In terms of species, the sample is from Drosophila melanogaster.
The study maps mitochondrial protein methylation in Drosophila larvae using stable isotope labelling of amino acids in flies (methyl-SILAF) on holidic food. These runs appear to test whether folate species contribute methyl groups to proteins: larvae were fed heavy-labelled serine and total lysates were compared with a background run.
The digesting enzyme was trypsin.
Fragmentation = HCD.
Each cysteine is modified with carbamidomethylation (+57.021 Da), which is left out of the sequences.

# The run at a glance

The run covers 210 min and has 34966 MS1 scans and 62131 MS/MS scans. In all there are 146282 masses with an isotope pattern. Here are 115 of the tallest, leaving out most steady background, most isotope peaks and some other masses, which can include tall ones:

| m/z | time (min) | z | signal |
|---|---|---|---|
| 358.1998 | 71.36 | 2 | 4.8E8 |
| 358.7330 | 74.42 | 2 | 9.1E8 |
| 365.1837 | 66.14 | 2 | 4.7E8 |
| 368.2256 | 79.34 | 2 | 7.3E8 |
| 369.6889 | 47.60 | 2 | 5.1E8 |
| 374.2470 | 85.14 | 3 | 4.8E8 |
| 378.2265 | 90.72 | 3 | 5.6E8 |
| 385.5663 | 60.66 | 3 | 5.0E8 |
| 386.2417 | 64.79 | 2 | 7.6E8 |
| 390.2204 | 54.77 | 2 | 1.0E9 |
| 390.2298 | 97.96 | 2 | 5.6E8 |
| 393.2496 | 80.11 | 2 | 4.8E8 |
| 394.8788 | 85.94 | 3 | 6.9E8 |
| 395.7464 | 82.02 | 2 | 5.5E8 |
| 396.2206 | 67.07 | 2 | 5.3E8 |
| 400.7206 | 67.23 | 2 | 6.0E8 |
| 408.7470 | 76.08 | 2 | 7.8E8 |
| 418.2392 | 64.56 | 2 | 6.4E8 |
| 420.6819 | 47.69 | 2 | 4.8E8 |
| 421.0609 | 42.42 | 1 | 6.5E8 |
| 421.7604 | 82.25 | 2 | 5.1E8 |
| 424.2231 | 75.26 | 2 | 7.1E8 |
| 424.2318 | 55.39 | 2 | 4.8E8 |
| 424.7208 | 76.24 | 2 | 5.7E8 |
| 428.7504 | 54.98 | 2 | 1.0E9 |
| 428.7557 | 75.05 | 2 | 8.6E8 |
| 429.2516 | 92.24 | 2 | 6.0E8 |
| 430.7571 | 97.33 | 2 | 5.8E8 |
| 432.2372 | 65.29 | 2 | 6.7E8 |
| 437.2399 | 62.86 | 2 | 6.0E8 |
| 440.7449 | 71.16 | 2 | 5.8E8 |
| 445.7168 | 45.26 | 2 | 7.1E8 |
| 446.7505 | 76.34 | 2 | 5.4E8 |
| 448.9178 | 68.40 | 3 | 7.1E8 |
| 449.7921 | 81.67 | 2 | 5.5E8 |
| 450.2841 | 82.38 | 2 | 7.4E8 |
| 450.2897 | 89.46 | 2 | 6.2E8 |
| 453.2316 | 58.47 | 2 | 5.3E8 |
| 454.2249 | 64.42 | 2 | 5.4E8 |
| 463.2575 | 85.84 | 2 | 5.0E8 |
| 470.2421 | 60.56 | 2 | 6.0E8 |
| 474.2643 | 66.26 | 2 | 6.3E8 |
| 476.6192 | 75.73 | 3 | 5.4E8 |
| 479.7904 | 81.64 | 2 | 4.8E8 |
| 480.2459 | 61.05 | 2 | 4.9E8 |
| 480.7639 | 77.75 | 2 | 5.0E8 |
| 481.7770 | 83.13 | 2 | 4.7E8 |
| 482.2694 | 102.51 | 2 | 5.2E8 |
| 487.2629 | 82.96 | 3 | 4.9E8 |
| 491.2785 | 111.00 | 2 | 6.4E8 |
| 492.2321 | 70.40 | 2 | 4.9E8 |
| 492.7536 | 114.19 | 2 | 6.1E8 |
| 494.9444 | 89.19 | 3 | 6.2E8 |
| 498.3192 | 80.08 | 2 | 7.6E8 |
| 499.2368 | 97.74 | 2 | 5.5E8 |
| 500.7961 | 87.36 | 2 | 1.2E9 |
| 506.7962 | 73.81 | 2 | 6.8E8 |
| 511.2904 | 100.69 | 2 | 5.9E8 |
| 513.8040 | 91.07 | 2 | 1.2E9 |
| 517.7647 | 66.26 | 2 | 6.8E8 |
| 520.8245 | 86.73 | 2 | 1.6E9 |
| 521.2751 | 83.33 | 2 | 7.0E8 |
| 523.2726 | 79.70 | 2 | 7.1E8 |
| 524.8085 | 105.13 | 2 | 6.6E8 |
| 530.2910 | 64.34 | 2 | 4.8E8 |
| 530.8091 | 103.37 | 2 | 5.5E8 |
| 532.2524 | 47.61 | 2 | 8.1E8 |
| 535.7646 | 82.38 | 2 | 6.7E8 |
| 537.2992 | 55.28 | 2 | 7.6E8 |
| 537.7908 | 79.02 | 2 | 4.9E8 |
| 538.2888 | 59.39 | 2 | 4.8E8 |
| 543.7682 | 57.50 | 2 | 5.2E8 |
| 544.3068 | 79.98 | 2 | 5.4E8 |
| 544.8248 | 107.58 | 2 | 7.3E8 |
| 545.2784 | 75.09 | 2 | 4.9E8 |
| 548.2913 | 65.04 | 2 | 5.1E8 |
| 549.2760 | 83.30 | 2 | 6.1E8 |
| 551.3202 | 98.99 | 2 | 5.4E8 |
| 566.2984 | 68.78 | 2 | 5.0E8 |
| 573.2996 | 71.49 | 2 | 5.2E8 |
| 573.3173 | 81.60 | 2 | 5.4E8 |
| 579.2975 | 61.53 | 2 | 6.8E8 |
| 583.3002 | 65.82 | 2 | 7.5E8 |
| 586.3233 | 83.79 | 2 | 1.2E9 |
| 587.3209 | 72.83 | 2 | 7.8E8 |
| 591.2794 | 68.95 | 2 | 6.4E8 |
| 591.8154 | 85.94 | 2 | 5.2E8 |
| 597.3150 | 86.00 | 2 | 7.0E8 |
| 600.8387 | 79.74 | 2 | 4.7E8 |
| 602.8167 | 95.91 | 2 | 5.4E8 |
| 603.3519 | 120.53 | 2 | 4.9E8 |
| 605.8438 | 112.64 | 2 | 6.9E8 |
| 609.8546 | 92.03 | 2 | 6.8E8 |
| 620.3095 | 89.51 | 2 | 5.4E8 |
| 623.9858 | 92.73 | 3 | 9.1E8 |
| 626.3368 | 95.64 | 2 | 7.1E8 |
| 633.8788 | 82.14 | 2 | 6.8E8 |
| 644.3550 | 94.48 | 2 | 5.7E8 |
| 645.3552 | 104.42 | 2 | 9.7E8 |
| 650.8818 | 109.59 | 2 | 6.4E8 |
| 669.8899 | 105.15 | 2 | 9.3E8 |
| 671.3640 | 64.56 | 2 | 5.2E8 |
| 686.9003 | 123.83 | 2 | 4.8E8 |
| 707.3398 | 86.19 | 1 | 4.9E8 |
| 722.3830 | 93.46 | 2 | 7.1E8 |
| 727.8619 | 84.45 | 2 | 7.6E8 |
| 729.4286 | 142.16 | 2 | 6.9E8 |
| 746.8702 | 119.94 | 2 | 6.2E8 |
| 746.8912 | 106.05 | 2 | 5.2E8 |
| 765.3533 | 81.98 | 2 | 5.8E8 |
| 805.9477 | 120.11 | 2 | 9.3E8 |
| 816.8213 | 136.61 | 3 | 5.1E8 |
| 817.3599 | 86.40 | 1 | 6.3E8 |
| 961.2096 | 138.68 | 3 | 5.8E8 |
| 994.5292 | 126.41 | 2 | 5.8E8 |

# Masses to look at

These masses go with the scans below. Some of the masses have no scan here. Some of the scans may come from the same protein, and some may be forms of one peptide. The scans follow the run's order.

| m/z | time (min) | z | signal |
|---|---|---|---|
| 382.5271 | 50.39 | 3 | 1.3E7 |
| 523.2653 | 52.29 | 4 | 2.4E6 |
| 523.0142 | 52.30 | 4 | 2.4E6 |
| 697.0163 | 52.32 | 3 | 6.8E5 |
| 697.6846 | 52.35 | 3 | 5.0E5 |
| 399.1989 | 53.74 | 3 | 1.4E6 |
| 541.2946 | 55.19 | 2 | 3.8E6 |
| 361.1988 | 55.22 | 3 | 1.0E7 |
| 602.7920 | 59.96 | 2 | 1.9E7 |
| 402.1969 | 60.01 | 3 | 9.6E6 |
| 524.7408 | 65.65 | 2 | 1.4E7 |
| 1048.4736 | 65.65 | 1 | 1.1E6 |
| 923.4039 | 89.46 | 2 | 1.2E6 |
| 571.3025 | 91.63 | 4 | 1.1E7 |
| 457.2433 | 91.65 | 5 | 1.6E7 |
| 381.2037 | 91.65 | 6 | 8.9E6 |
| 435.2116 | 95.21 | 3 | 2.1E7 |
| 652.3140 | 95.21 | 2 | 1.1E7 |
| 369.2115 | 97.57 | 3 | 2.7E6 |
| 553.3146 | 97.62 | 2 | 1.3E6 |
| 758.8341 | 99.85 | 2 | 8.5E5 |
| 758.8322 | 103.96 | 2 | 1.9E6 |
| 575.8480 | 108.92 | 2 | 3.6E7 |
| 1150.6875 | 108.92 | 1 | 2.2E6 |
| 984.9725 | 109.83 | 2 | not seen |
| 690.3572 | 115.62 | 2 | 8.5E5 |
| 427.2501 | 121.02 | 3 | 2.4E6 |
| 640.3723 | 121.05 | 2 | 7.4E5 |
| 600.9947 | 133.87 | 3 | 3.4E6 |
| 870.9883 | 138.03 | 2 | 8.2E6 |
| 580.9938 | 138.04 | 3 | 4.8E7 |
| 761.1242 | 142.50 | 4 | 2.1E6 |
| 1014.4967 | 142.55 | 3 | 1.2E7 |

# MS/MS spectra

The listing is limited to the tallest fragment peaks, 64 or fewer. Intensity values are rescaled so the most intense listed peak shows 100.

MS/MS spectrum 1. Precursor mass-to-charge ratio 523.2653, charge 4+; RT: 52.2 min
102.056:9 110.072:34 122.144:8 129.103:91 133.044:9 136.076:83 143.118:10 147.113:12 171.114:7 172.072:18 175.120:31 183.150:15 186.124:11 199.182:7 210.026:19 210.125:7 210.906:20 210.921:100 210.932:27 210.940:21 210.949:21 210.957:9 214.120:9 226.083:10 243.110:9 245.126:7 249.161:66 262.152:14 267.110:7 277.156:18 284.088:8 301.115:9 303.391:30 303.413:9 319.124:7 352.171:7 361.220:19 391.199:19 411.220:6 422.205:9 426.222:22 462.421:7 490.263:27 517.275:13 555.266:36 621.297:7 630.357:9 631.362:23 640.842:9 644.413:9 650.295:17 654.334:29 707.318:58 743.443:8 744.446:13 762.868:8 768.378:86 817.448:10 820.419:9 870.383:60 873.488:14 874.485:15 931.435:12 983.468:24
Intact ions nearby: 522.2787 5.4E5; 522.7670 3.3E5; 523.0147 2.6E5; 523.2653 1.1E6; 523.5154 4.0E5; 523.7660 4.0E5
Assignment: KVAEHGNQNKLYGCEVSR with an M+1 precursor
Confidence: very strong, 99%
Other possibilities: none
Peak identities: imm. Y at 136.076 | y7 at 870.383 | y6 at 707.318 | imm. H at 110.072 | y1 at 175.120 | y4 at 490.263 | y8 at 983.468 | y3 at 361.220 | y5 at 650.295 | y2 at 262.152 | y16²⁺ at 931.435 | imm. E at 102.056 | imm. C(cam) at 133.044 | y13²⁺ at 762.868 | y2-NH3 at 245.126 | y16³⁺ at 621.297

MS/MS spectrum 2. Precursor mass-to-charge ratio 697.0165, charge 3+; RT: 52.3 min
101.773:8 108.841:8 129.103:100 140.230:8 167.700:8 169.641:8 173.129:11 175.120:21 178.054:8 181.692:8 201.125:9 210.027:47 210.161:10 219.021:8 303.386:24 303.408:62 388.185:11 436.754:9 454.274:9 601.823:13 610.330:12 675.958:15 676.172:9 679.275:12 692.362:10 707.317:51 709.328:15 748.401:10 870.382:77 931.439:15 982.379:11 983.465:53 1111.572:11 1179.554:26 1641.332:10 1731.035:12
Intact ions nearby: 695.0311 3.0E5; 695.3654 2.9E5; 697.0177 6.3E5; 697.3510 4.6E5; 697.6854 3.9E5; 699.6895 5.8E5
Assignment: KVAEHGNQNKLYGCEVSR
Confidence: strong, 90%
Other possibilities: none
Peak identities: y7 at 870.382 | y8 at 983.465 | y6 at 707.317 | y1 at 175.120 | y16²⁺ at 931.439 | b11-NH3²⁺ at 601.823 | b11²⁺ at 610.330 | b2-H2O at 210.161

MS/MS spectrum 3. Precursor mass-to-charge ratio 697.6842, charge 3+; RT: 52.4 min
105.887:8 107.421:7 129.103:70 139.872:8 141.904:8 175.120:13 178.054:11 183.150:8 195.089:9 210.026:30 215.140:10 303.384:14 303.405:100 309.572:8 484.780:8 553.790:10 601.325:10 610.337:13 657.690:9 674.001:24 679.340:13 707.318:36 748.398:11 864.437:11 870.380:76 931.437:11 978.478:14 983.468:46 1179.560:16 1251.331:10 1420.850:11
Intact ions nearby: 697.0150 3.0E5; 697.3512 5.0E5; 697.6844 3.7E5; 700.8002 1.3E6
Assignment: KVAEHGNQNKLYGCEVSR with an M+2 precursor
Confidence: strong, 90%
Other possibilities: none
Peak identities: y7 at 870.380 | y8 at 983.468 | y6 at 707.318 | b9 at 978.478 | y1 at 175.120 | b11²⁺ at 610.337 | b8 at 864.437 | y16²⁺ at 931.437 | b10²⁺ at 553.790 | b11-H2O²⁺ at 601.325

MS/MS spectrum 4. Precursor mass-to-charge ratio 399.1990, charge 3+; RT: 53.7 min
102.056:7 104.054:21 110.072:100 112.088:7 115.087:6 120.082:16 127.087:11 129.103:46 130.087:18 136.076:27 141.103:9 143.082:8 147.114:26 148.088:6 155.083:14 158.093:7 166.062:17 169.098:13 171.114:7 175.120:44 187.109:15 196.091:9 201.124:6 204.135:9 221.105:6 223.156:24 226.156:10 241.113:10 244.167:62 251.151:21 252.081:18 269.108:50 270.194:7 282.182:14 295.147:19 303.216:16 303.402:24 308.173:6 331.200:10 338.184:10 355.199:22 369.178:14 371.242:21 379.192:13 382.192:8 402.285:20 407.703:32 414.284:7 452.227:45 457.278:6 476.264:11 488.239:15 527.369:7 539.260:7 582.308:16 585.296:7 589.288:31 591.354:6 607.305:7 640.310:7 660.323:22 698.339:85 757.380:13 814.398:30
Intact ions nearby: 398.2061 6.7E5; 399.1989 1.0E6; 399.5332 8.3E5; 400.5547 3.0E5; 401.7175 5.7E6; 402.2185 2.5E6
Assignment: MHIGPAHNYR
Confidence: very strong, 99%
Other possibilities: none
Peak identities: imm. H at 110.072 | b2 at 269.108 | y3 at 452.227 | y1 at 175.120 | y7²⁺ at 407.703 | y4 at 589.288 | y7 at 814.398 | imm. Y at 136.076 | int HI-CO at 223.156 | y5 at 660.323 | int HI at 251.151 | imm. M at 104.054 | y4²⁺ at 295.147 | int GP at 155.083 | y6²⁺ at 379.192 | int PA at 169.098 | y6 at 757.380 | int GP-CO at 127.087 | a2 at 241.113 | y2 at 338.184 | int PA-CO at 141.103 | b3 at 382.192 | y1-NH3 at 158.093 | imm. R-NH3 at 112.088 | int IG at 171.114 | b6 at 607.305 | int HIG at 308.173

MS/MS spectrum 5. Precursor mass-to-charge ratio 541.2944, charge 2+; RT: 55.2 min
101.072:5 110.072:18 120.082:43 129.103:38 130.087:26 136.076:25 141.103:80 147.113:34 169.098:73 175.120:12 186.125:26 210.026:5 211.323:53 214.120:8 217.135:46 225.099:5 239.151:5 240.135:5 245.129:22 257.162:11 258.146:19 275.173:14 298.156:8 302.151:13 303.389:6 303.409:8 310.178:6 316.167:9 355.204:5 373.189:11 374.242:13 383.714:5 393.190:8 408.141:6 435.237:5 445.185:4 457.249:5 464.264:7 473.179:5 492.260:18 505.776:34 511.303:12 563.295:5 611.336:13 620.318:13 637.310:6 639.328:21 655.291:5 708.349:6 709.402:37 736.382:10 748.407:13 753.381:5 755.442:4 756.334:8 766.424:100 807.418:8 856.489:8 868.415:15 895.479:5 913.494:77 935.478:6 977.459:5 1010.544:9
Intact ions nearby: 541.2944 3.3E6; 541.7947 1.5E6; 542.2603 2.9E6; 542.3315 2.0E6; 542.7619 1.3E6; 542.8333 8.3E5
Assignment: APFGPTHVQK
Confidence: very strong, 99%
Other possibilities: none
Peak identities: y7 at 766.424 | a2 at 141.103 | y8 at 913.494 | b2 at 169.098 | int PF-CO at 217.135 | imm. F at 120.082 | y1-H2O at 129.103 | y6 at 709.402 | y1 at 147.113 | y9²⁺ at 505.776 | y1-NH3 at 130.087 | int PF at 245.129 | y2-NH3 at 258.146 | imm. H at 110.072 | y2 at 275.173 | y7-H2O at 748.407 | y3 at 374.242 | int PFG at 302.151 | y4 at 511.303 | b4 at 373.189 | y2-H2O at 257.162 | b3 at 316.167 | y9 at 1010.544 | b3-H2O at 298.156 | b8 at 807.418 | int GPTH at 393.190 | b9 at 935.478 | int PFGPTH at 637.310 | b7 at 708.349 | int PTHVQ at 563.295 | y6²⁺ at 355.204 | y7²⁺ at 383.714 | int PTHV at 435.237 | y8²⁺ at 457.249 | imm. Q at 101.072 | y8-H2O at 895.479

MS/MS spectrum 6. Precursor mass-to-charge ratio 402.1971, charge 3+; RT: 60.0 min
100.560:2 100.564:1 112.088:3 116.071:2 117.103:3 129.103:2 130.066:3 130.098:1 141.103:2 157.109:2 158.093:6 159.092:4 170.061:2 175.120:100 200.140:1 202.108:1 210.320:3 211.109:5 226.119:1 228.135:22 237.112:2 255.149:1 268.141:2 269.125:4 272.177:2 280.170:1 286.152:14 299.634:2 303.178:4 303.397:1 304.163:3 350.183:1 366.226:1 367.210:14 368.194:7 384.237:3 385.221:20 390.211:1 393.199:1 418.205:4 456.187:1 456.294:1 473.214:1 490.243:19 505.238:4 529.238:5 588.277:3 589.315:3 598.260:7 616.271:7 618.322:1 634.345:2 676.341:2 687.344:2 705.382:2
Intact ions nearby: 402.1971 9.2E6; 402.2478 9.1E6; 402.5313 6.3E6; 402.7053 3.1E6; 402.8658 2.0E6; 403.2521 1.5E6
Assignment: REDQSVWER
Confidence: very strong, 99%
Other possibilities: none
Peak identities: y1 at 175.120 | y3 at 490.243 | b2 at 286.152 | b5 at 616.271 | b5-H2O at 598.260 | y1-NH3 at 158.093 | b4 at 529.238 | b2-NH3 at 269.125 | imm. W at 159.092 | y2 at 304.163 | y4 at 589.315 | imm. R-NH3 at 112.088 | a5 at 588.277 | b2-H2O at 268.141 | y5 at 676.341 | y1-H2O at 157.109 | y3-NH3²⁺ at 237.112 | b5-H2O²⁺ at 299.634 | y3-NH3 at 473.214

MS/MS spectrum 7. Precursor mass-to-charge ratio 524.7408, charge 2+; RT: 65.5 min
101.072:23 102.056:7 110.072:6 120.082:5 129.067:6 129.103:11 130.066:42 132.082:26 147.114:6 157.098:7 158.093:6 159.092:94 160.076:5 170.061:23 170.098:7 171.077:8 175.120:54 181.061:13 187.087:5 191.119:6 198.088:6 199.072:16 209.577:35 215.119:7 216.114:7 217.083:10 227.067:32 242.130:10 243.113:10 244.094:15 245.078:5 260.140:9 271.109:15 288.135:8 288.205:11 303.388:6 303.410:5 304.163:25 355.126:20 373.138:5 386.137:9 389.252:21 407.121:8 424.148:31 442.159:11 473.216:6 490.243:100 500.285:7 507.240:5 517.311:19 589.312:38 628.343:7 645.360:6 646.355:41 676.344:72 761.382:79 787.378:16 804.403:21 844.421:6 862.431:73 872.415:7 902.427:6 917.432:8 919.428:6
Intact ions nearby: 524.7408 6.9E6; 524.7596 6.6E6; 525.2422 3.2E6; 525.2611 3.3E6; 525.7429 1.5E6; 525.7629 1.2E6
Relative to scan 6, this peptide measures about 156.10 Da lighter. Recurring here: that scan's y1, y2, y3, y4 and y5. Moved by the same mass: scan 6's b4 to 373.138 (b3 here).
Assignment: EDQSVWER
Confidence: very strong, 99%
Other possibilities: none
Peak identities: y3 at 490.243 | imm. W at 159.092 | y5 at 676.344 | y1 at 175.120 | y4 at 589.312 | b2-H2O at 227.067 | y2 at 304.163 | imm. Q at 101.072 | y6 at 804.403 | b3-H2O at 355.126 | y6-NH3 at 787.378 | int DQ at 244.094 | b4-H2O at 442.159 | a2 at 217.083 | a1 at 102.056 | y3-NH3 at 473.216 | y7 at 919.428 | y1-NH3 at 158.093 | b2 at 245.078 | b3 at 373.138

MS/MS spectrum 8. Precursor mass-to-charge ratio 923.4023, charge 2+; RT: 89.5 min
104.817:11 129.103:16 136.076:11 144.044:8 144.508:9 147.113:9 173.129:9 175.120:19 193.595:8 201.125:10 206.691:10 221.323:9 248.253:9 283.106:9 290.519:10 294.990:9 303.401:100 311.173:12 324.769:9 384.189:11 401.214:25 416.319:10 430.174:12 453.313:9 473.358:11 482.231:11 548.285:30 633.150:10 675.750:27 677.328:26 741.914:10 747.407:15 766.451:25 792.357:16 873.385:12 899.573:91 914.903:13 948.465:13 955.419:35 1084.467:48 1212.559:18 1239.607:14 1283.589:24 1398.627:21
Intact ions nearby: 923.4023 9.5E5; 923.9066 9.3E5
Assignment: EGGGFDAKEYDEFPER
Confidence: very strong, 99%
Other possibilities: none
Peak identities: y8 at 1084.467 | y7 at 955.419 | y4 at 548.285 | y5 at 677.328 | y3 at 401.214 | y10 at 1283.589 | y11 at 1398.627 | y1 at 175.120 | y9 at 1212.559 | y6 at 792.357 | b9-H2O at 873.385 | b5-H2O at 430.174 | y3-NH3 at 384.189 | imm. Y at 136.076 | b4-H2O at 283.106

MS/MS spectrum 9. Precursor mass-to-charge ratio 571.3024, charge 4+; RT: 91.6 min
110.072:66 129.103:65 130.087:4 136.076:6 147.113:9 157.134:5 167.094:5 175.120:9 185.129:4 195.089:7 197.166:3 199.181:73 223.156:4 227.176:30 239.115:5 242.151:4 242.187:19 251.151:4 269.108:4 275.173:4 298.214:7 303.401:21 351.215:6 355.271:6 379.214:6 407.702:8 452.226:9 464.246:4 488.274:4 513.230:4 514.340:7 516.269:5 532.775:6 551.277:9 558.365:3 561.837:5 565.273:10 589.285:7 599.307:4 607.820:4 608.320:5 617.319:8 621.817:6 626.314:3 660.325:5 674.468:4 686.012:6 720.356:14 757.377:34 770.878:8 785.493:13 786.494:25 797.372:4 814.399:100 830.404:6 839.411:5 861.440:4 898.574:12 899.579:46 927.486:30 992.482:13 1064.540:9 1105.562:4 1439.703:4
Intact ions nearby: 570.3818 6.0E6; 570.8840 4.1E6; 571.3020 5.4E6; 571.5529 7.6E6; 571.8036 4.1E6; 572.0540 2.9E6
Relative to scan 4, this peptide measures about 1086.61 Da heavier. Recurring here: scan 4's y1, y3, y4, y5, y6, y7 and y7²⁺.
Assignment: LLALGHHTPFMHIGPAHNYR
Confidence: very strong, 99%
Other possibilities: none
Peak identities: y7 at 814.399 | a2 at 199.181 | imm. H at 110.072 | y6 at 757.377 | b2 at 227.176 | y8 at 927.486 | y12²⁺ at 720.356 | y1 at 175.120 | y9 at 1064.540 | y3 at 452.226 | y13²⁺ at 770.878 | y7²⁺ at 407.702 | y4 at 589.285 | b3 at 298.214 | int GH at 195.089 | y18³⁺ at 686.012 | imm. Y at 136.076 | y9²⁺ at 532.775 | y14-H2O²⁺ at 830.404 | int GH-CO at 167.094 | int LA-CO at 157.134 | y14²⁺ at 839.411 | int HT at 239.115 | y5 at 660.325 | int HI-CO at 223.156 | y12 at 1439.703 | int LA at 185.129 | y8²⁺ at 464.246 | int HI at 251.151 | int PFMH at 513.230 | int MH at 269.108 | y7-NH3 at 797.372 | int ALG at 242.151 | int PFMHI at 626.314

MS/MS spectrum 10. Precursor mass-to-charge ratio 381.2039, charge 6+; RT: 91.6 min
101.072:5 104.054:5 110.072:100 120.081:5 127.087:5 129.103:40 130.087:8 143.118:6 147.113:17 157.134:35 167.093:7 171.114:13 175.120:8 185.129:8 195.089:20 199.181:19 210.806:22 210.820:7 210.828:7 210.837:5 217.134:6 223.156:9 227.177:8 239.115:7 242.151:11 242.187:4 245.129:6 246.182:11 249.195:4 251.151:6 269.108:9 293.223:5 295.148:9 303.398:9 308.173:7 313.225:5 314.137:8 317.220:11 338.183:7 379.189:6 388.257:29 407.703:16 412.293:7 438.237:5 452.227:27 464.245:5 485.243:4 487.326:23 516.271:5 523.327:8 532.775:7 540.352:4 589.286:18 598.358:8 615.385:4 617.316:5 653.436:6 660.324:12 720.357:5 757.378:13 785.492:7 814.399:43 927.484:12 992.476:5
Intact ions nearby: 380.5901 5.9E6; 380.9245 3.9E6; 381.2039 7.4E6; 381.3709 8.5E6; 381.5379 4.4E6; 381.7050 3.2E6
The same neutral mass as scan 9, in a different charge state and at about the same time. The peaks in common include that scan's y5, y6, y7, y7²⁺, y8, y8²⁺, y9²⁺ and y12²⁺.
Assignment: LLALGHHTPFMHIGPAHNYR
Confidence: very strong, 99%
Other possibilities: none
Peak identities: imm. H at 110.072 | y7 at 814.399 | int LA-CO at 157.134 | y3 at 452.227 | int GH at 195.089 | a2 at 199.181 | y4 at 589.286 | y7²⁺ at 407.703 | y6 at 757.378 | int LG at 171.114 | y8 at 927.484 | y5 at 660.324 | int ALG at 242.151 | y4²⁺ at 295.148 | int MH at 269.108 | int HI-CO at 223.156 | b2 at 227.177 | int LA at 185.129 | y1 at 175.120 | y9²⁺ at 532.775 | int GH-CO at 167.093 | y2 at 338.183 | int HT at 239.115 | int LGH at 308.173 | int HI at 251.151 | int PF-CO at 217.134 | y6²⁺ at 379.189 | int LG-CO at 143.118 | int PF at 245.129 | y8²⁺ at 464.245 | imm. M at 104.054 | y12²⁺ at 720.357 | imm. F at 120.081
Likely also present: LKIGLQVAAVK/3 at m/z 380.59, with y1 at 147.113 | b2 at 242.187 | y2 at 246.182 | y3 at 317.220 | y4 at 388.257 | b4 at 412.293 | y5 at 487.326 | y6 at 615.385 | b6 at 653.436 | y8 at 785.492

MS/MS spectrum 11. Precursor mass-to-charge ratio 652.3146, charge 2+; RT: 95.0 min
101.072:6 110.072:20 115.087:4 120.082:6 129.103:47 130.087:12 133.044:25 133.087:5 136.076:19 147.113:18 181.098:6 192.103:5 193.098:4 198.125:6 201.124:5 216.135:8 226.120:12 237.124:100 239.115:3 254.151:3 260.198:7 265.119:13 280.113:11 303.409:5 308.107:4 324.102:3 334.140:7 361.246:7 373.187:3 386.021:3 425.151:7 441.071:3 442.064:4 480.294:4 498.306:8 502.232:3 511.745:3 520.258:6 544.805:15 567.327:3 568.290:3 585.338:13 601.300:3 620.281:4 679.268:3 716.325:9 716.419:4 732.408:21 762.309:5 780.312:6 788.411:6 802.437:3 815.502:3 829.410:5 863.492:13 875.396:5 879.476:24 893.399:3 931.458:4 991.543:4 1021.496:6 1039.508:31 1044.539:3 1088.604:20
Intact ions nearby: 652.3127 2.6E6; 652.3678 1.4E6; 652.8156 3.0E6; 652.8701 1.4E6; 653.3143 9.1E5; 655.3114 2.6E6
Assignment: TYCFFSHTIK
Confidence: very strong, 99%
Other possibilities: none
Peak identities: a2 at 237.124 | y1-H2O at 129.103 | y8 at 1039.508 | imm. C(cam) at 133.044 | y7 at 879.476 | y6 at 732.408 | imm. H at 110.072 | imm. Y at 136.076 | y1 at 147.113 | b2 at 265.119 | y5 at 585.338 | y1-NH3 at 130.087 | int CF-CO at 280.113 | y4 at 498.306 | y2 at 260.198 | b3 at 425.151 | y3 at 361.246 | imm. F at 120.082 | y8²⁺ at 520.258 | y8-H2O at 1021.496 | int CF at 308.107 | y4-H2O at 480.294 | int YC at 324.102 | y5-H2O at 567.327 | int HT at 239.115 | y8-NH3²⁺ at 511.745
Likely also present: SKPQFEVDIIK/2 at m/z 652.37, with b2 at 216.135 | y6 at 716.419 | y7 at 863.492 | b8 at 931.458 | b9 at 1044.539 | y9 at 1088.604

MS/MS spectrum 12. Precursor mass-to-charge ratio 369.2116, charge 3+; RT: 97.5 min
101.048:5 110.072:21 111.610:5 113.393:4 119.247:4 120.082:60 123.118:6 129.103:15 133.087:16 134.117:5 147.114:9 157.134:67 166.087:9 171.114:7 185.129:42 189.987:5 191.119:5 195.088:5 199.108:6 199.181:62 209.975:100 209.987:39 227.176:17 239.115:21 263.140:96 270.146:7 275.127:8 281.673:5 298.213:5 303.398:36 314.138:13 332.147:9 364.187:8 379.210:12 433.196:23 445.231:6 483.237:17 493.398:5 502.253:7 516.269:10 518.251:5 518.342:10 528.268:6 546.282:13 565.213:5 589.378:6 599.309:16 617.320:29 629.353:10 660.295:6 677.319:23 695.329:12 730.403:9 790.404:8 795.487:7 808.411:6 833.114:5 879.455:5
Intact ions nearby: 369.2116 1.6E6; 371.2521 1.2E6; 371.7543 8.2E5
Relative to scan 9, this peptide measures about 1176.57 Da lighter. Shared peaks include that scan's b2 and b3. Shifted by that mass: scan 9's y12 to 263.140 (y2 here).
Assignment: LLALGHHTPF
Confidence: very strong, 99%
Other possibilities: none
Peak identities: y2 at 263.140 | a2 at 199.181 | imm. F at 120.082 | y6-H2O at 677.319 | int GHHT at 433.196 | imm. H at 110.072 | y4-H2O at 483.237 | b2 at 227.176 | y6 at 695.329 | int ALGH at 379.210 | y1 at 166.087 | int GHH at 332.147 | y3 at 364.187 | y7-H2O at 790.404 | y7 at 808.411 | int LGHH at 445.231 | y8 at 879.455 | b3 at 298.213

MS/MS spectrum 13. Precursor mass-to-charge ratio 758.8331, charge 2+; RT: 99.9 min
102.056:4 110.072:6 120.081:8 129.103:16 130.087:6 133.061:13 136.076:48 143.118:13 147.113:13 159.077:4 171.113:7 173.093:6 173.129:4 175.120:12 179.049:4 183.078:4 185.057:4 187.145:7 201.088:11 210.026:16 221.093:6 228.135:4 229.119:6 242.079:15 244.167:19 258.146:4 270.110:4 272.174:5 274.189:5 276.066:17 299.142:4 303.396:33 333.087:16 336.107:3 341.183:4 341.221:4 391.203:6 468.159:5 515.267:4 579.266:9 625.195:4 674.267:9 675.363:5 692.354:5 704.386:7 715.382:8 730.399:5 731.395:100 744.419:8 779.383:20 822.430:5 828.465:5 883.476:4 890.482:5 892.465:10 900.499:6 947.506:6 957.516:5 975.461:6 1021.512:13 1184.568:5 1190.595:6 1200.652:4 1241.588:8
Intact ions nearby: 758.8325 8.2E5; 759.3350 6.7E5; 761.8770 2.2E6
Assignment: DCGYEISLGMM[Oxidation]PK
Confidence: strong, 95%
Other possibilities: DCGYEISLGM[Oxidation]MPK [very weak, 5%]
The fragments leave the site open.
Peak identities (first sequence): imm. Y at 136.076 | y7 at 779.383 | y2 at 244.167 | b2 at 276.066 | b3 at 333.087 | y1-H2O at 129.103 | y1 at 147.113 | y9 at 1021.512 | y8 at 892.465 | y5 at 579.266 | y7-CH4SO at 715.382 | y11 at 1241.588 | y1-NH3 at 130.087 | y3 at 391.203 | y6 at 692.354 | y8-CH4SO at 828.465 | y9-CH4SO at 957.516 | y10 at 1184.568 | b5 at 625.195 | imm. E at 102.056 | int SLG at 258.146 | y5-CH4SO at 515.267 | int GMM[Oxidation] at 336.107

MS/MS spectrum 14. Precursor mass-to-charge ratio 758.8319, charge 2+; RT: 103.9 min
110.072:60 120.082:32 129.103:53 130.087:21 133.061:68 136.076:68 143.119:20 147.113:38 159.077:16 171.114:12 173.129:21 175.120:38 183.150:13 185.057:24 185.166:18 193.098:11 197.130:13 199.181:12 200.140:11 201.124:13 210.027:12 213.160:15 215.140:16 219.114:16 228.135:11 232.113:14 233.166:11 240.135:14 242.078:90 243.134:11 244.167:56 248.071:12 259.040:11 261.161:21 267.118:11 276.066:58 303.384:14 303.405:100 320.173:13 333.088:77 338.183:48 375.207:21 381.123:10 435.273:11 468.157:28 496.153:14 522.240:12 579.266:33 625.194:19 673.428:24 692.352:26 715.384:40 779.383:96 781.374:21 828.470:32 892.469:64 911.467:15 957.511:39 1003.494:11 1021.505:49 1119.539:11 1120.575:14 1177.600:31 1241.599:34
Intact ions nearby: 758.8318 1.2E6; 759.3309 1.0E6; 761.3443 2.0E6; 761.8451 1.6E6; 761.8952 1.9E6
Same precursor as scan 13, but 4 min later. A modification may sit on another residue here, which would move the fragments between the two sites. The peaks in common include scan 13's y1, y2, y5, y6, y7, y8, y9 and y11.
Assignment: DCGYEISLGM[Oxidation]MPK
Confidence: strong, 95%
Other possibilities: none
Peak identities: y7 at 779.383 | b3 at 333.088 | imm. Y at 136.076 | y8 at 892.469 | b2 at 276.066 | y2 at 244.167 | y1-H2O at 129.103 | y9 at 1021.505 | y7-CH4SO at 715.384 | y9-CH4SO at 957.511 | y1 at 147.113 | y11 at 1241.599 | y5 at 579.266 | y8-CH4SO at 828.470 | y11-CH4SO at 1177.600 | a4 at 468.157 | y6 at 692.352 | y3 at 375.207 | y1-NH3 at 130.087 | b5 at 625.194 | b4 at 496.153 | y10-CH4SO at 1120.575 | a2 at 248.071 | y4 at 522.240 | y9-H2O at 1003.494 | int CGY at 381.123

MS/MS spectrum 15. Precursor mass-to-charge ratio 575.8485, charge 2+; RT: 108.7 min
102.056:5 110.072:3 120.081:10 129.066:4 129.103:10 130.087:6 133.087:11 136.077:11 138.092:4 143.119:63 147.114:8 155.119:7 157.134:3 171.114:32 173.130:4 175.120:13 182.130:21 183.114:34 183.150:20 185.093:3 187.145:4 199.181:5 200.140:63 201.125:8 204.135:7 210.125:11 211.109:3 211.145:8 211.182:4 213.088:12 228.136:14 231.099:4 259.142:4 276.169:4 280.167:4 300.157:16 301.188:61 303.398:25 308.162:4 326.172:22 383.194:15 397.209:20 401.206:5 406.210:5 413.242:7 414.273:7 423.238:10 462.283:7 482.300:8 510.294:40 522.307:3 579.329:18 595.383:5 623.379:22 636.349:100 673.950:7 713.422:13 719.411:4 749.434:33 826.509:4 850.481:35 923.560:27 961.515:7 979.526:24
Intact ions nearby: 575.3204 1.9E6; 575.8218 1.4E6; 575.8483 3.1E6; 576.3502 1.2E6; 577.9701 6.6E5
Assignment: QVPIDALIPGK
Confidence: very strong, 99%
Other possibilities: none
Peak identities: a2 at 200.140 | y3 at 301.188 | int PIDAL at 510.294 | y9 at 923.560 | int PID at 326.172 | int PIDALI at 623.379 | int PIDA at 397.209 | int IDA at 300.157 | b2 at 228.136 | y7 at 713.422 | b2-H2O at 210.125 | y1-H2O at 129.103 | y1 at 147.114 | y9²⁺ at 462.283 | y4 at 414.273 | y2 at 204.135 | int IDAL at 413.242 | y1-NH3 at 130.087 | y8 at 826.509 | b3-NH3 at 308.162 | b7-H2O at 719.411 | b2-NH3 at 211.109

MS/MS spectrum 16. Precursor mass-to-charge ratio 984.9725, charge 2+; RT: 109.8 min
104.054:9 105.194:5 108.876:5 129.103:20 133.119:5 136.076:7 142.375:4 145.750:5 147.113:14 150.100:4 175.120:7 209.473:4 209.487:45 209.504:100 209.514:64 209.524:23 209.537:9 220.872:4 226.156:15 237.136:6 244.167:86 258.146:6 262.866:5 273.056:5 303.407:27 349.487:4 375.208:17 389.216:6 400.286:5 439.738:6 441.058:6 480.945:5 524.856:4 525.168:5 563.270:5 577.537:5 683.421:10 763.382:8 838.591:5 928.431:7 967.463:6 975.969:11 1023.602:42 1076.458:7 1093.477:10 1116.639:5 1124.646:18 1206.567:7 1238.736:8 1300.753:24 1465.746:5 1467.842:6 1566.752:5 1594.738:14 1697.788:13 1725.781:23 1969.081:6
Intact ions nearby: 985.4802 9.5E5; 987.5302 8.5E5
Relative to scan 14, this peptide measures about 452.28 Da heavier. Shared peaks include that scan's y1, y2 and y3.
Assignment: QAIRDCGYEISLGMMPK
Confidence: strong, 90%
Other possibilities: none
Peak identities: y2 at 244.167 | b15 at 1725.781 | y1-H2O at 129.103 | y3 at 375.208 | y2-H2O at 226.156 | y1 at 147.113 | b14 at 1594.738 | a15 at 1697.788 | parent-H2O²⁺ at 975.969 | b9 at 1093.477 | imm. M at 104.054 | y7 at 763.382 | b9-NH3 at 1076.458 | b10 at 1206.567 | imm. Y at 136.076 | int SLG at 258.146 | a14 at 1566.752 | y5 at 563.270

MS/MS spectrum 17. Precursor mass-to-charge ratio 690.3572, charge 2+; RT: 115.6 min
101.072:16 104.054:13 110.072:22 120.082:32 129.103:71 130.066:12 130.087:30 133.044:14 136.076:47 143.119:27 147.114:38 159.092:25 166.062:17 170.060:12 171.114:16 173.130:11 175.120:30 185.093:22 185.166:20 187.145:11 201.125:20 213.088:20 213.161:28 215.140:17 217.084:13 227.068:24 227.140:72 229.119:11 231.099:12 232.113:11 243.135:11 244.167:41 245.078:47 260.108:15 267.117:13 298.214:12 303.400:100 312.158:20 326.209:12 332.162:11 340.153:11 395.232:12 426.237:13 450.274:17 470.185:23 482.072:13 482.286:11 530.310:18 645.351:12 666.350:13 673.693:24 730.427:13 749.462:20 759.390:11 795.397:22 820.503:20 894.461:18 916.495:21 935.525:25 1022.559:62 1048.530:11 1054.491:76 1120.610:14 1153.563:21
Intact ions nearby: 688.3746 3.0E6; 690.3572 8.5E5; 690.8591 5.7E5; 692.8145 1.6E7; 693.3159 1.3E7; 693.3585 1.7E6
Assignment: EDISDASVIFGVK
Confidence: very strong, 99%
Other possibilities: none
Peak identities: y1-H2O at 129.103 | y10 at 1022.559 | b2 at 245.078 | y1 at 147.114 | imm. F at 120.082 | y1-NH3 at 130.087 | y9 at 935.525 | b2-H2O at 227.068 | y7 at 749.462 | y8 at 820.503 | y4 at 450.274 | a2 at 217.084 | b3-H2O at 340.153

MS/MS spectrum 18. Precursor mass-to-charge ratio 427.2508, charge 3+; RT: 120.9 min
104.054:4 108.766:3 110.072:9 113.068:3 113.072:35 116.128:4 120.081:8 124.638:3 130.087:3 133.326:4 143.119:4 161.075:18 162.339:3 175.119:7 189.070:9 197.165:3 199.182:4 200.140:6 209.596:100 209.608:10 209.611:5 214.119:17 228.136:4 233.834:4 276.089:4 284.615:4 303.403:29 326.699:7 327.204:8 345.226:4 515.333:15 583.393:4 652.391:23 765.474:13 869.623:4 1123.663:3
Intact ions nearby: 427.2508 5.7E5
Assignment: GMVNILHGIGLR
Confidence: very strong, 99%
Other possibilities: none
Peak identities: y6 at 652.391 | a2 at 161.075 | y5 at 515.333 | y7 at 765.474 | imm. H at 110.072 | b2 at 189.070 | int VNI at 327.204 | y1 at 175.119 | y6²⁺ at 326.699 | y3 at 345.226 | int GIG at 228.136 | imm. M at 104.054

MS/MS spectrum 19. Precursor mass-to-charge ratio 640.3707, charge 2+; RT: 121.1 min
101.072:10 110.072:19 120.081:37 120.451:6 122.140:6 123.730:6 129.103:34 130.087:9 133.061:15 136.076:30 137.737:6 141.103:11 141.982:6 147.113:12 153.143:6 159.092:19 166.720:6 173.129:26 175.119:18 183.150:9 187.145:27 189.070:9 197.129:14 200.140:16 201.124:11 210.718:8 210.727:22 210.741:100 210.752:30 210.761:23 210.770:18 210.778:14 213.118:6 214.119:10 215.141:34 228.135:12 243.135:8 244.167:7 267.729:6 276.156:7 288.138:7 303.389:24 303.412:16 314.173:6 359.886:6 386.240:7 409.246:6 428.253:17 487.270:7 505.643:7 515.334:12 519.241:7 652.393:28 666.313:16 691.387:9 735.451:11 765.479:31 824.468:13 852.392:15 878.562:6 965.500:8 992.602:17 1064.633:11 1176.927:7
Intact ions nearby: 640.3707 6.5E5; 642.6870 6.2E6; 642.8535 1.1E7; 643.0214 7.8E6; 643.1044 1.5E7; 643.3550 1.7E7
Same neutral mass as scan 18, at another charge and at about the same time. Shared peaks include scan 18's b2, y1, y5, y6 and y7.
Assignment: GMVNILHGIGLR
Confidence: very strong, 99%
Other possibilities: none
Peak identities: y7 at 765.479 | y6 at 652.393 | imm. H at 110.072 | y1 at 175.119 | y9 at 992.602 | y5 at 515.334 | b2 at 189.070 | b3 at 288.138 | y8 at 878.562

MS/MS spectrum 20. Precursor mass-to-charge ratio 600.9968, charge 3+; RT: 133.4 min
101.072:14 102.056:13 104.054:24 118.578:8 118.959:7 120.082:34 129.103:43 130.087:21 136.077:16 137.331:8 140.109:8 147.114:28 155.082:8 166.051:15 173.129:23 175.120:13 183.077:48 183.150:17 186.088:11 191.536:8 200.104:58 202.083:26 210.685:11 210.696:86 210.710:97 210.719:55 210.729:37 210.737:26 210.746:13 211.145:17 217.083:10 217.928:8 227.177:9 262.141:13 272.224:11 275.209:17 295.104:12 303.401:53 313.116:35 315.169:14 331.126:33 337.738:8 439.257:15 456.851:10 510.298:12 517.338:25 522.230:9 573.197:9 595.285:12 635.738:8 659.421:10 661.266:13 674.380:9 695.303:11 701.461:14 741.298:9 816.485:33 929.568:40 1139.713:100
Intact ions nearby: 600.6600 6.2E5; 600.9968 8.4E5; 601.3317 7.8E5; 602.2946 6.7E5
Assignment: AQESNMPLLDAILEKK with an M+1 precursor
Confidence: very strong, 99%
Other possibilities: none
Peak identities: y10 at 1139.713 | b2 at 200.104 | b2-NH3 at 183.077 | y1-H2O at 129.103 | y8 at 929.568 | int ESN-H2O at 313.116 | y7 at 816.485 | int ESN at 331.126 | y1 at 147.114 | y4 at 517.338 | imm. M at 104.054 | y1-NH3 at 130.087 | y2 at 275.209 | int PLLD at 439.257 | y6 at 701.461 | imm. Q at 101.072 | b6 at 661.266 | imm. E at 102.056 | int PLLDA at 510.298 | b7-NH3 at 741.298

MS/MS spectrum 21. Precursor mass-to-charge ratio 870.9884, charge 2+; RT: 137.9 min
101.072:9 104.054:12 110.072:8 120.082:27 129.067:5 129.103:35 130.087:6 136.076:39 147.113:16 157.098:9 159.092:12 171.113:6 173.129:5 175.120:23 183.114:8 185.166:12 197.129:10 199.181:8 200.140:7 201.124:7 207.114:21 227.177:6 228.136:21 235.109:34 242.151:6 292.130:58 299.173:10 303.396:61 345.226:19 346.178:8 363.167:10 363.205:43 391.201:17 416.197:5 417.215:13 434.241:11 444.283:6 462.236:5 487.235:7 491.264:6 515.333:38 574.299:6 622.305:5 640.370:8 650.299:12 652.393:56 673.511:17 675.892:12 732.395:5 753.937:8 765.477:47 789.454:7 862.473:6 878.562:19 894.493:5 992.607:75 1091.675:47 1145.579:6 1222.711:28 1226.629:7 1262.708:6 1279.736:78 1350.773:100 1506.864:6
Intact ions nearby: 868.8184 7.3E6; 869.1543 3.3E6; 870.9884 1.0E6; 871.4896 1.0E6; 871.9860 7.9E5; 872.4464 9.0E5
Relative to scan 18, this peptide measures about 461.23 Da heavier. Shared peaks include that scan's y1, y3, y5, y6 and y7. Shifted by that mass: that scan's b2 to 650.299 (b7 here).
Assignment: YAGVAGMVNILHGIGLR
Confidence: very strong, 99%
Other possibilities: none
Peak identities: y13 at 1350.773 | y12 at 1279.736 | y9 at 992.607 | b3 at 292.130 | y6 at 652.393 | y7 at 765.477 | y10 at 1091.675 | a4 at 363.205 | imm. Y at 136.076 | y5 at 515.333 | int GV-CO at 129.103 | b2 at 235.109 | y11 at 1222.711 | y1 at 175.120 | a2 at 207.114 | int NI at 228.136 | y8 at 878.562 | y3 at 345.226 | b4 at 391.201 | b7 at 650.299 | imm. M at 104.054 | y13²⁺ at 675.892 | a5 at 434.241 | int AGVA at 299.173 | int GV at 157.098 | int AG-CO at 101.072 | imm. H at 110.072 | y12²⁺ at 640.370 | y15²⁺ at 753.937 | int IL-CO at 199.181 | int NI-CO at 200.140 | y16²⁺ at 789.454 | y12-NH3 at 1262.708 | parent-NH3²⁺ at 862.473 | int IL at 227.177 | y15 at 1506.864 | int VA at 171.113 | int AG at 129.067 | a7 at 622.305 | b5 at 462.236

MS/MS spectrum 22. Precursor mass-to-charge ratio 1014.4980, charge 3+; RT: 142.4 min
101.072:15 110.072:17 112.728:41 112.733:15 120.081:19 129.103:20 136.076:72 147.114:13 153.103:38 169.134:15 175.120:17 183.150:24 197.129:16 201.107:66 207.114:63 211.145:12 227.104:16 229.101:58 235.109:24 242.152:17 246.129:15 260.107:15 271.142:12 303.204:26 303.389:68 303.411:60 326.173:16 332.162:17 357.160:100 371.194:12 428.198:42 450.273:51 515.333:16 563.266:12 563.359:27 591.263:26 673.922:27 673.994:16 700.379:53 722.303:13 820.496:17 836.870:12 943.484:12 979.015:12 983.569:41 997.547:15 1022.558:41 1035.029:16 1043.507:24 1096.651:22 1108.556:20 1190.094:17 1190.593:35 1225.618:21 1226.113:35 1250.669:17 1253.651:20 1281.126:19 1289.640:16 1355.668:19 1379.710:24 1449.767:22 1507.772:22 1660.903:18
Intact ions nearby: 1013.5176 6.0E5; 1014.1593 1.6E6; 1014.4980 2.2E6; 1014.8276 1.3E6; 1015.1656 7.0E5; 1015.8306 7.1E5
Assignment: AYPMQAYMQAGAHIQEDISDASVIFGVK with an M+1 precursor
Confidence: very strong, 99%
Other possibilities: none
Peak identities: int PMQ at 357.160 | imm. Y at 136.076 | a2 at 207.114 | y4 at 450.273 | int PMQA at 428.198 | y10 at 1022.558 | y22²⁺ M+1 at 1190.593 | y23²⁺ M+1 at 1226.113 | y5 at 563.359 | b5 at 591.263 | y3 at 303.204 | y13 at 1379.710 | b2 at 235.109 | y14 at 1507.772 | y23²⁺ at 1225.618 | y21²⁺ at 1108.556 | y1-H2O at 129.103 | y24-NH3²⁺ at 1281.126 | imm. F at 120.081 | imm. H at 110.072 | y12 at 1250.669 | b3 at 332.162 | y22²⁺ at 1190.094 | y8 at 820.496 | y24²⁺ at 1289.640 | imm. Q at 101.072 | int PMQAYM at 722.303 | y1 at 147.114 | y19²⁺ at 979.015 | y18²⁺ at 943.484 | int IQE at 371.194 | a5 at 563.266

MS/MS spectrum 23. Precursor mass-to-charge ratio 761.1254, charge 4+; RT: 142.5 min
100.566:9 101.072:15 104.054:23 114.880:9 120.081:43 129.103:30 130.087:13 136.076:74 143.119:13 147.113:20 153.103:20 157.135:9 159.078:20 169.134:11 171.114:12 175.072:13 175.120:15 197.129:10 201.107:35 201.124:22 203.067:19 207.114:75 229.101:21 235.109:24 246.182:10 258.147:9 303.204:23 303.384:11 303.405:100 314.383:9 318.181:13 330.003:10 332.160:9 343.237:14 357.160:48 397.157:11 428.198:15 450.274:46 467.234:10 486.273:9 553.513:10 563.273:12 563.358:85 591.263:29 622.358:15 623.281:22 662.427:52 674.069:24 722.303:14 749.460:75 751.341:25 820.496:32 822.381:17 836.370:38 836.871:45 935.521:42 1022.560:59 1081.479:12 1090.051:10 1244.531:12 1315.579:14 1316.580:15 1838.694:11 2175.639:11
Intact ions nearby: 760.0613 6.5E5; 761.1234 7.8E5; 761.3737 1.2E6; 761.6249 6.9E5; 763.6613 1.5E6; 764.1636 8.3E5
Assignment: AYPMQAYMQAGAHIQEDISDASVIFGVK with an M+1 precursor
Confidence: strong, 90%
Other possibilities: none
Peak identities: y5 at 563.358 | a2 at 207.114 | y7 at 749.460 | imm. Y at 136.076 | y10 at 1022.560 | y6 at 662.427 | int PMQ at 357.160 | y4 at 450.274 | imm. F at 120.081 | y9 at 935.521 | int PM-CO at 201.107 | y8 at 820.496 | y1-H2O at 129.103 | b5 at 591.263 | b2 at 235.109 | y3 at 303.204 | imm. M at 104.054 | int IS at 201.124 | int PM at 229.101 | int AS at 159.078 | y1 at 147.113 | int SD at 203.067 | b15-H2O²⁺ at 822.381 | int PMQA at 428.198 | imm. Q at 101.072 | int PMQAYM at 722.303 | y1-NH3 at 130.087 | int IFG at 318.181 | int SD-CO at 175.072 | y2 at 246.182 | int ASV at 258.147 | b3 at 332.160

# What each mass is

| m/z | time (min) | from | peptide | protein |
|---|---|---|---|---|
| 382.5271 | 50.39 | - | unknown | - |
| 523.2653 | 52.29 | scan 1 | KVAEHGNQNKLYGCEVSR with an M+1 precursor | Alpha-aminoadipic semialdehyde synthase, mitochondrial (Q6NP53) |
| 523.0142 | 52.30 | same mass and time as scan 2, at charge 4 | KVAEHGNQNKLYGCEVSR | Alpha-aminoadipic semialdehyde synthase, mitochondrial (Q6NP53) |
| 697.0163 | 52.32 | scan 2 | KVAEHGNQNKLYGCEVSR | Alpha-aminoadipic semialdehyde synthase, mitochondrial (Q6NP53) |
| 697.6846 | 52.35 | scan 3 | KVAEHGNQNKLYGCEVSR with an M+2 precursor | Alpha-aminoadipic semialdehyde synthase, mitochondrial (Q6NP53) |
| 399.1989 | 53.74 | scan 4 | MHIGPAHNYR | Alpha-aminoadipic semialdehyde synthase, mitochondrial (Q6NP53) |
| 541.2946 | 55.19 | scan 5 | APFGPTHVQK | Alpha-aminoadipic semialdehyde synthase, mitochondrial (Q6NP53) |
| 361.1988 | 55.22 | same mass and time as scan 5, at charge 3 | APFGPTHVQK | Alpha-aminoadipic semialdehyde synthase, mitochondrial (Q6NP53) |
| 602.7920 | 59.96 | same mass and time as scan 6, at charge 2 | REDQSVWER | Alpha-aminoadipic semialdehyde synthase, mitochondrial (Q6NP53) |
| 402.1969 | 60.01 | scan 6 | REDQSVWER | Alpha-aminoadipic semialdehyde synthase, mitochondrial (Q6NP53) |
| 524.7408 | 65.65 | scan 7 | EDQSVWER | Alpha-aminoadipic semialdehyde synthase, mitochondrial (Q6NP53) |
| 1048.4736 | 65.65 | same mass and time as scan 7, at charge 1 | EDQSVWER | Alpha-aminoadipic semialdehyde synthase, mitochondrial (Q6NP53) |
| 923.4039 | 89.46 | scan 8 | EGGGFDAKEYDEFPER | Alpha-aminoadipic semialdehyde synthase, mitochondrial (Q6NP53) |
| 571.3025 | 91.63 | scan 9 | LLALGHHTPFMHIGPAHNYR | Alpha-aminoadipic semialdehyde synthase, mitochondrial (Q6NP53) |
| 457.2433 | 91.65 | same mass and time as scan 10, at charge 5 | LLALGHHTPFMHIGPAHNYR | Alpha-aminoadipic semialdehyde synthase, mitochondrial (Q6NP53) |
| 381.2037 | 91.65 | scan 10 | LLALGHHTPFMHIGPAHNYR | Alpha-aminoadipic semialdehyde synthase, mitochondrial (Q6NP53) |
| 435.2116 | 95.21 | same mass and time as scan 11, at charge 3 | TYCFFSHTIK | Alpha-aminoadipic semialdehyde synthase, mitochondrial (Q6NP53) |
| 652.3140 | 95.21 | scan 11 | TYCFFSHTIK | Alpha-aminoadipic semialdehyde synthase, mitochondrial (Q6NP53) |
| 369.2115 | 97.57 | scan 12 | LLALGHHTPF | Alpha-aminoadipic semialdehyde synthase, mitochondrial (Q6NP53) |
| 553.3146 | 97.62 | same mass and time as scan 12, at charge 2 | LLALGHHTPF | Alpha-aminoadipic semialdehyde synthase, mitochondrial (Q6NP53) |
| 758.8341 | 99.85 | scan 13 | DCGYEISLGMM[Oxidation]PK (site uncertain) | Alpha-aminoadipic semialdehyde synthase, mitochondrial (Q6NP53) |
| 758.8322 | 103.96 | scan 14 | DCGYEISLGM[Oxidation]MPK | Alpha-aminoadipic semialdehyde synthase, mitochondrial (Q6NP53) |
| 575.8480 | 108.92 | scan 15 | QVPIDALIPGK | Alpha-aminoadipic semialdehyde synthase, mitochondrial (Q6NP53) |
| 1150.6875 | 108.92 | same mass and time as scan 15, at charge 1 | QVPIDALIPGK | Alpha-aminoadipic semialdehyde synthase, mitochondrial (Q6NP53) |
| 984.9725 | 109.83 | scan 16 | QAIRDCGYEISLGMMPK | Alpha-aminoadipic semialdehyde synthase, mitochondrial (Q6NP53) |
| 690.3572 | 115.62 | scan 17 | EDISDASVIFGVK | Alpha-aminoadipic semialdehyde synthase, mitochondrial (Q6NP53) |
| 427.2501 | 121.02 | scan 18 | GMVNILHGIGLR | Alpha-aminoadipic semialdehyde synthase, mitochondrial (Q6NP53) |
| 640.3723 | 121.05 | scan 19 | GMVNILHGIGLR | Alpha-aminoadipic semialdehyde synthase, mitochondrial (Q6NP53) |
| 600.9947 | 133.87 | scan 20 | AQESNMPLLDAILEKK with an M+1 precursor | Alpha-aminoadipic semialdehyde synthase, mitochondrial (Q6NP53) |
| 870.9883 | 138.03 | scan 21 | YAGVAGMVNILHGIGLR | Alpha-aminoadipic semialdehyde synthase, mitochondrial (Q6NP53) |
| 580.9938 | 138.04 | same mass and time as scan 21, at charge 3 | YAGVAGMVNILHGIGLR | Alpha-aminoadipic semialdehyde synthase, mitochondrial (Q6NP53) |
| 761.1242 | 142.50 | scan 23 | AYPMQAYMQAGAHIQEDISDASVIFGVK with an M+1 precursor | Alpha-aminoadipic semialdehyde synthase, mitochondrial (Q6NP53) |
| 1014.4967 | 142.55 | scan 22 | AYPMQAYMQAGAHIQEDISDASVIFGVK with an M+1 precursor | Alpha-aminoadipic semialdehyde synthase, mitochondrial (Q6NP53) |

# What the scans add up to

- Scans 1, 2, 3, 4, 5, 6, 7, 8, 9, 10, 11, 12, 13, 14, 15, 16, 17, 18, 19, 20, 21, 22 and 23: 17 peptides of Alpha-aminoadipic semialdehyde synthase, mitochondrial (BEST:CK02318, Q6NP53). These scans cover residues 64-72, 74-83, 100-164, 187-223, 230-246, 284-301 and 309-324 of its 964 residues.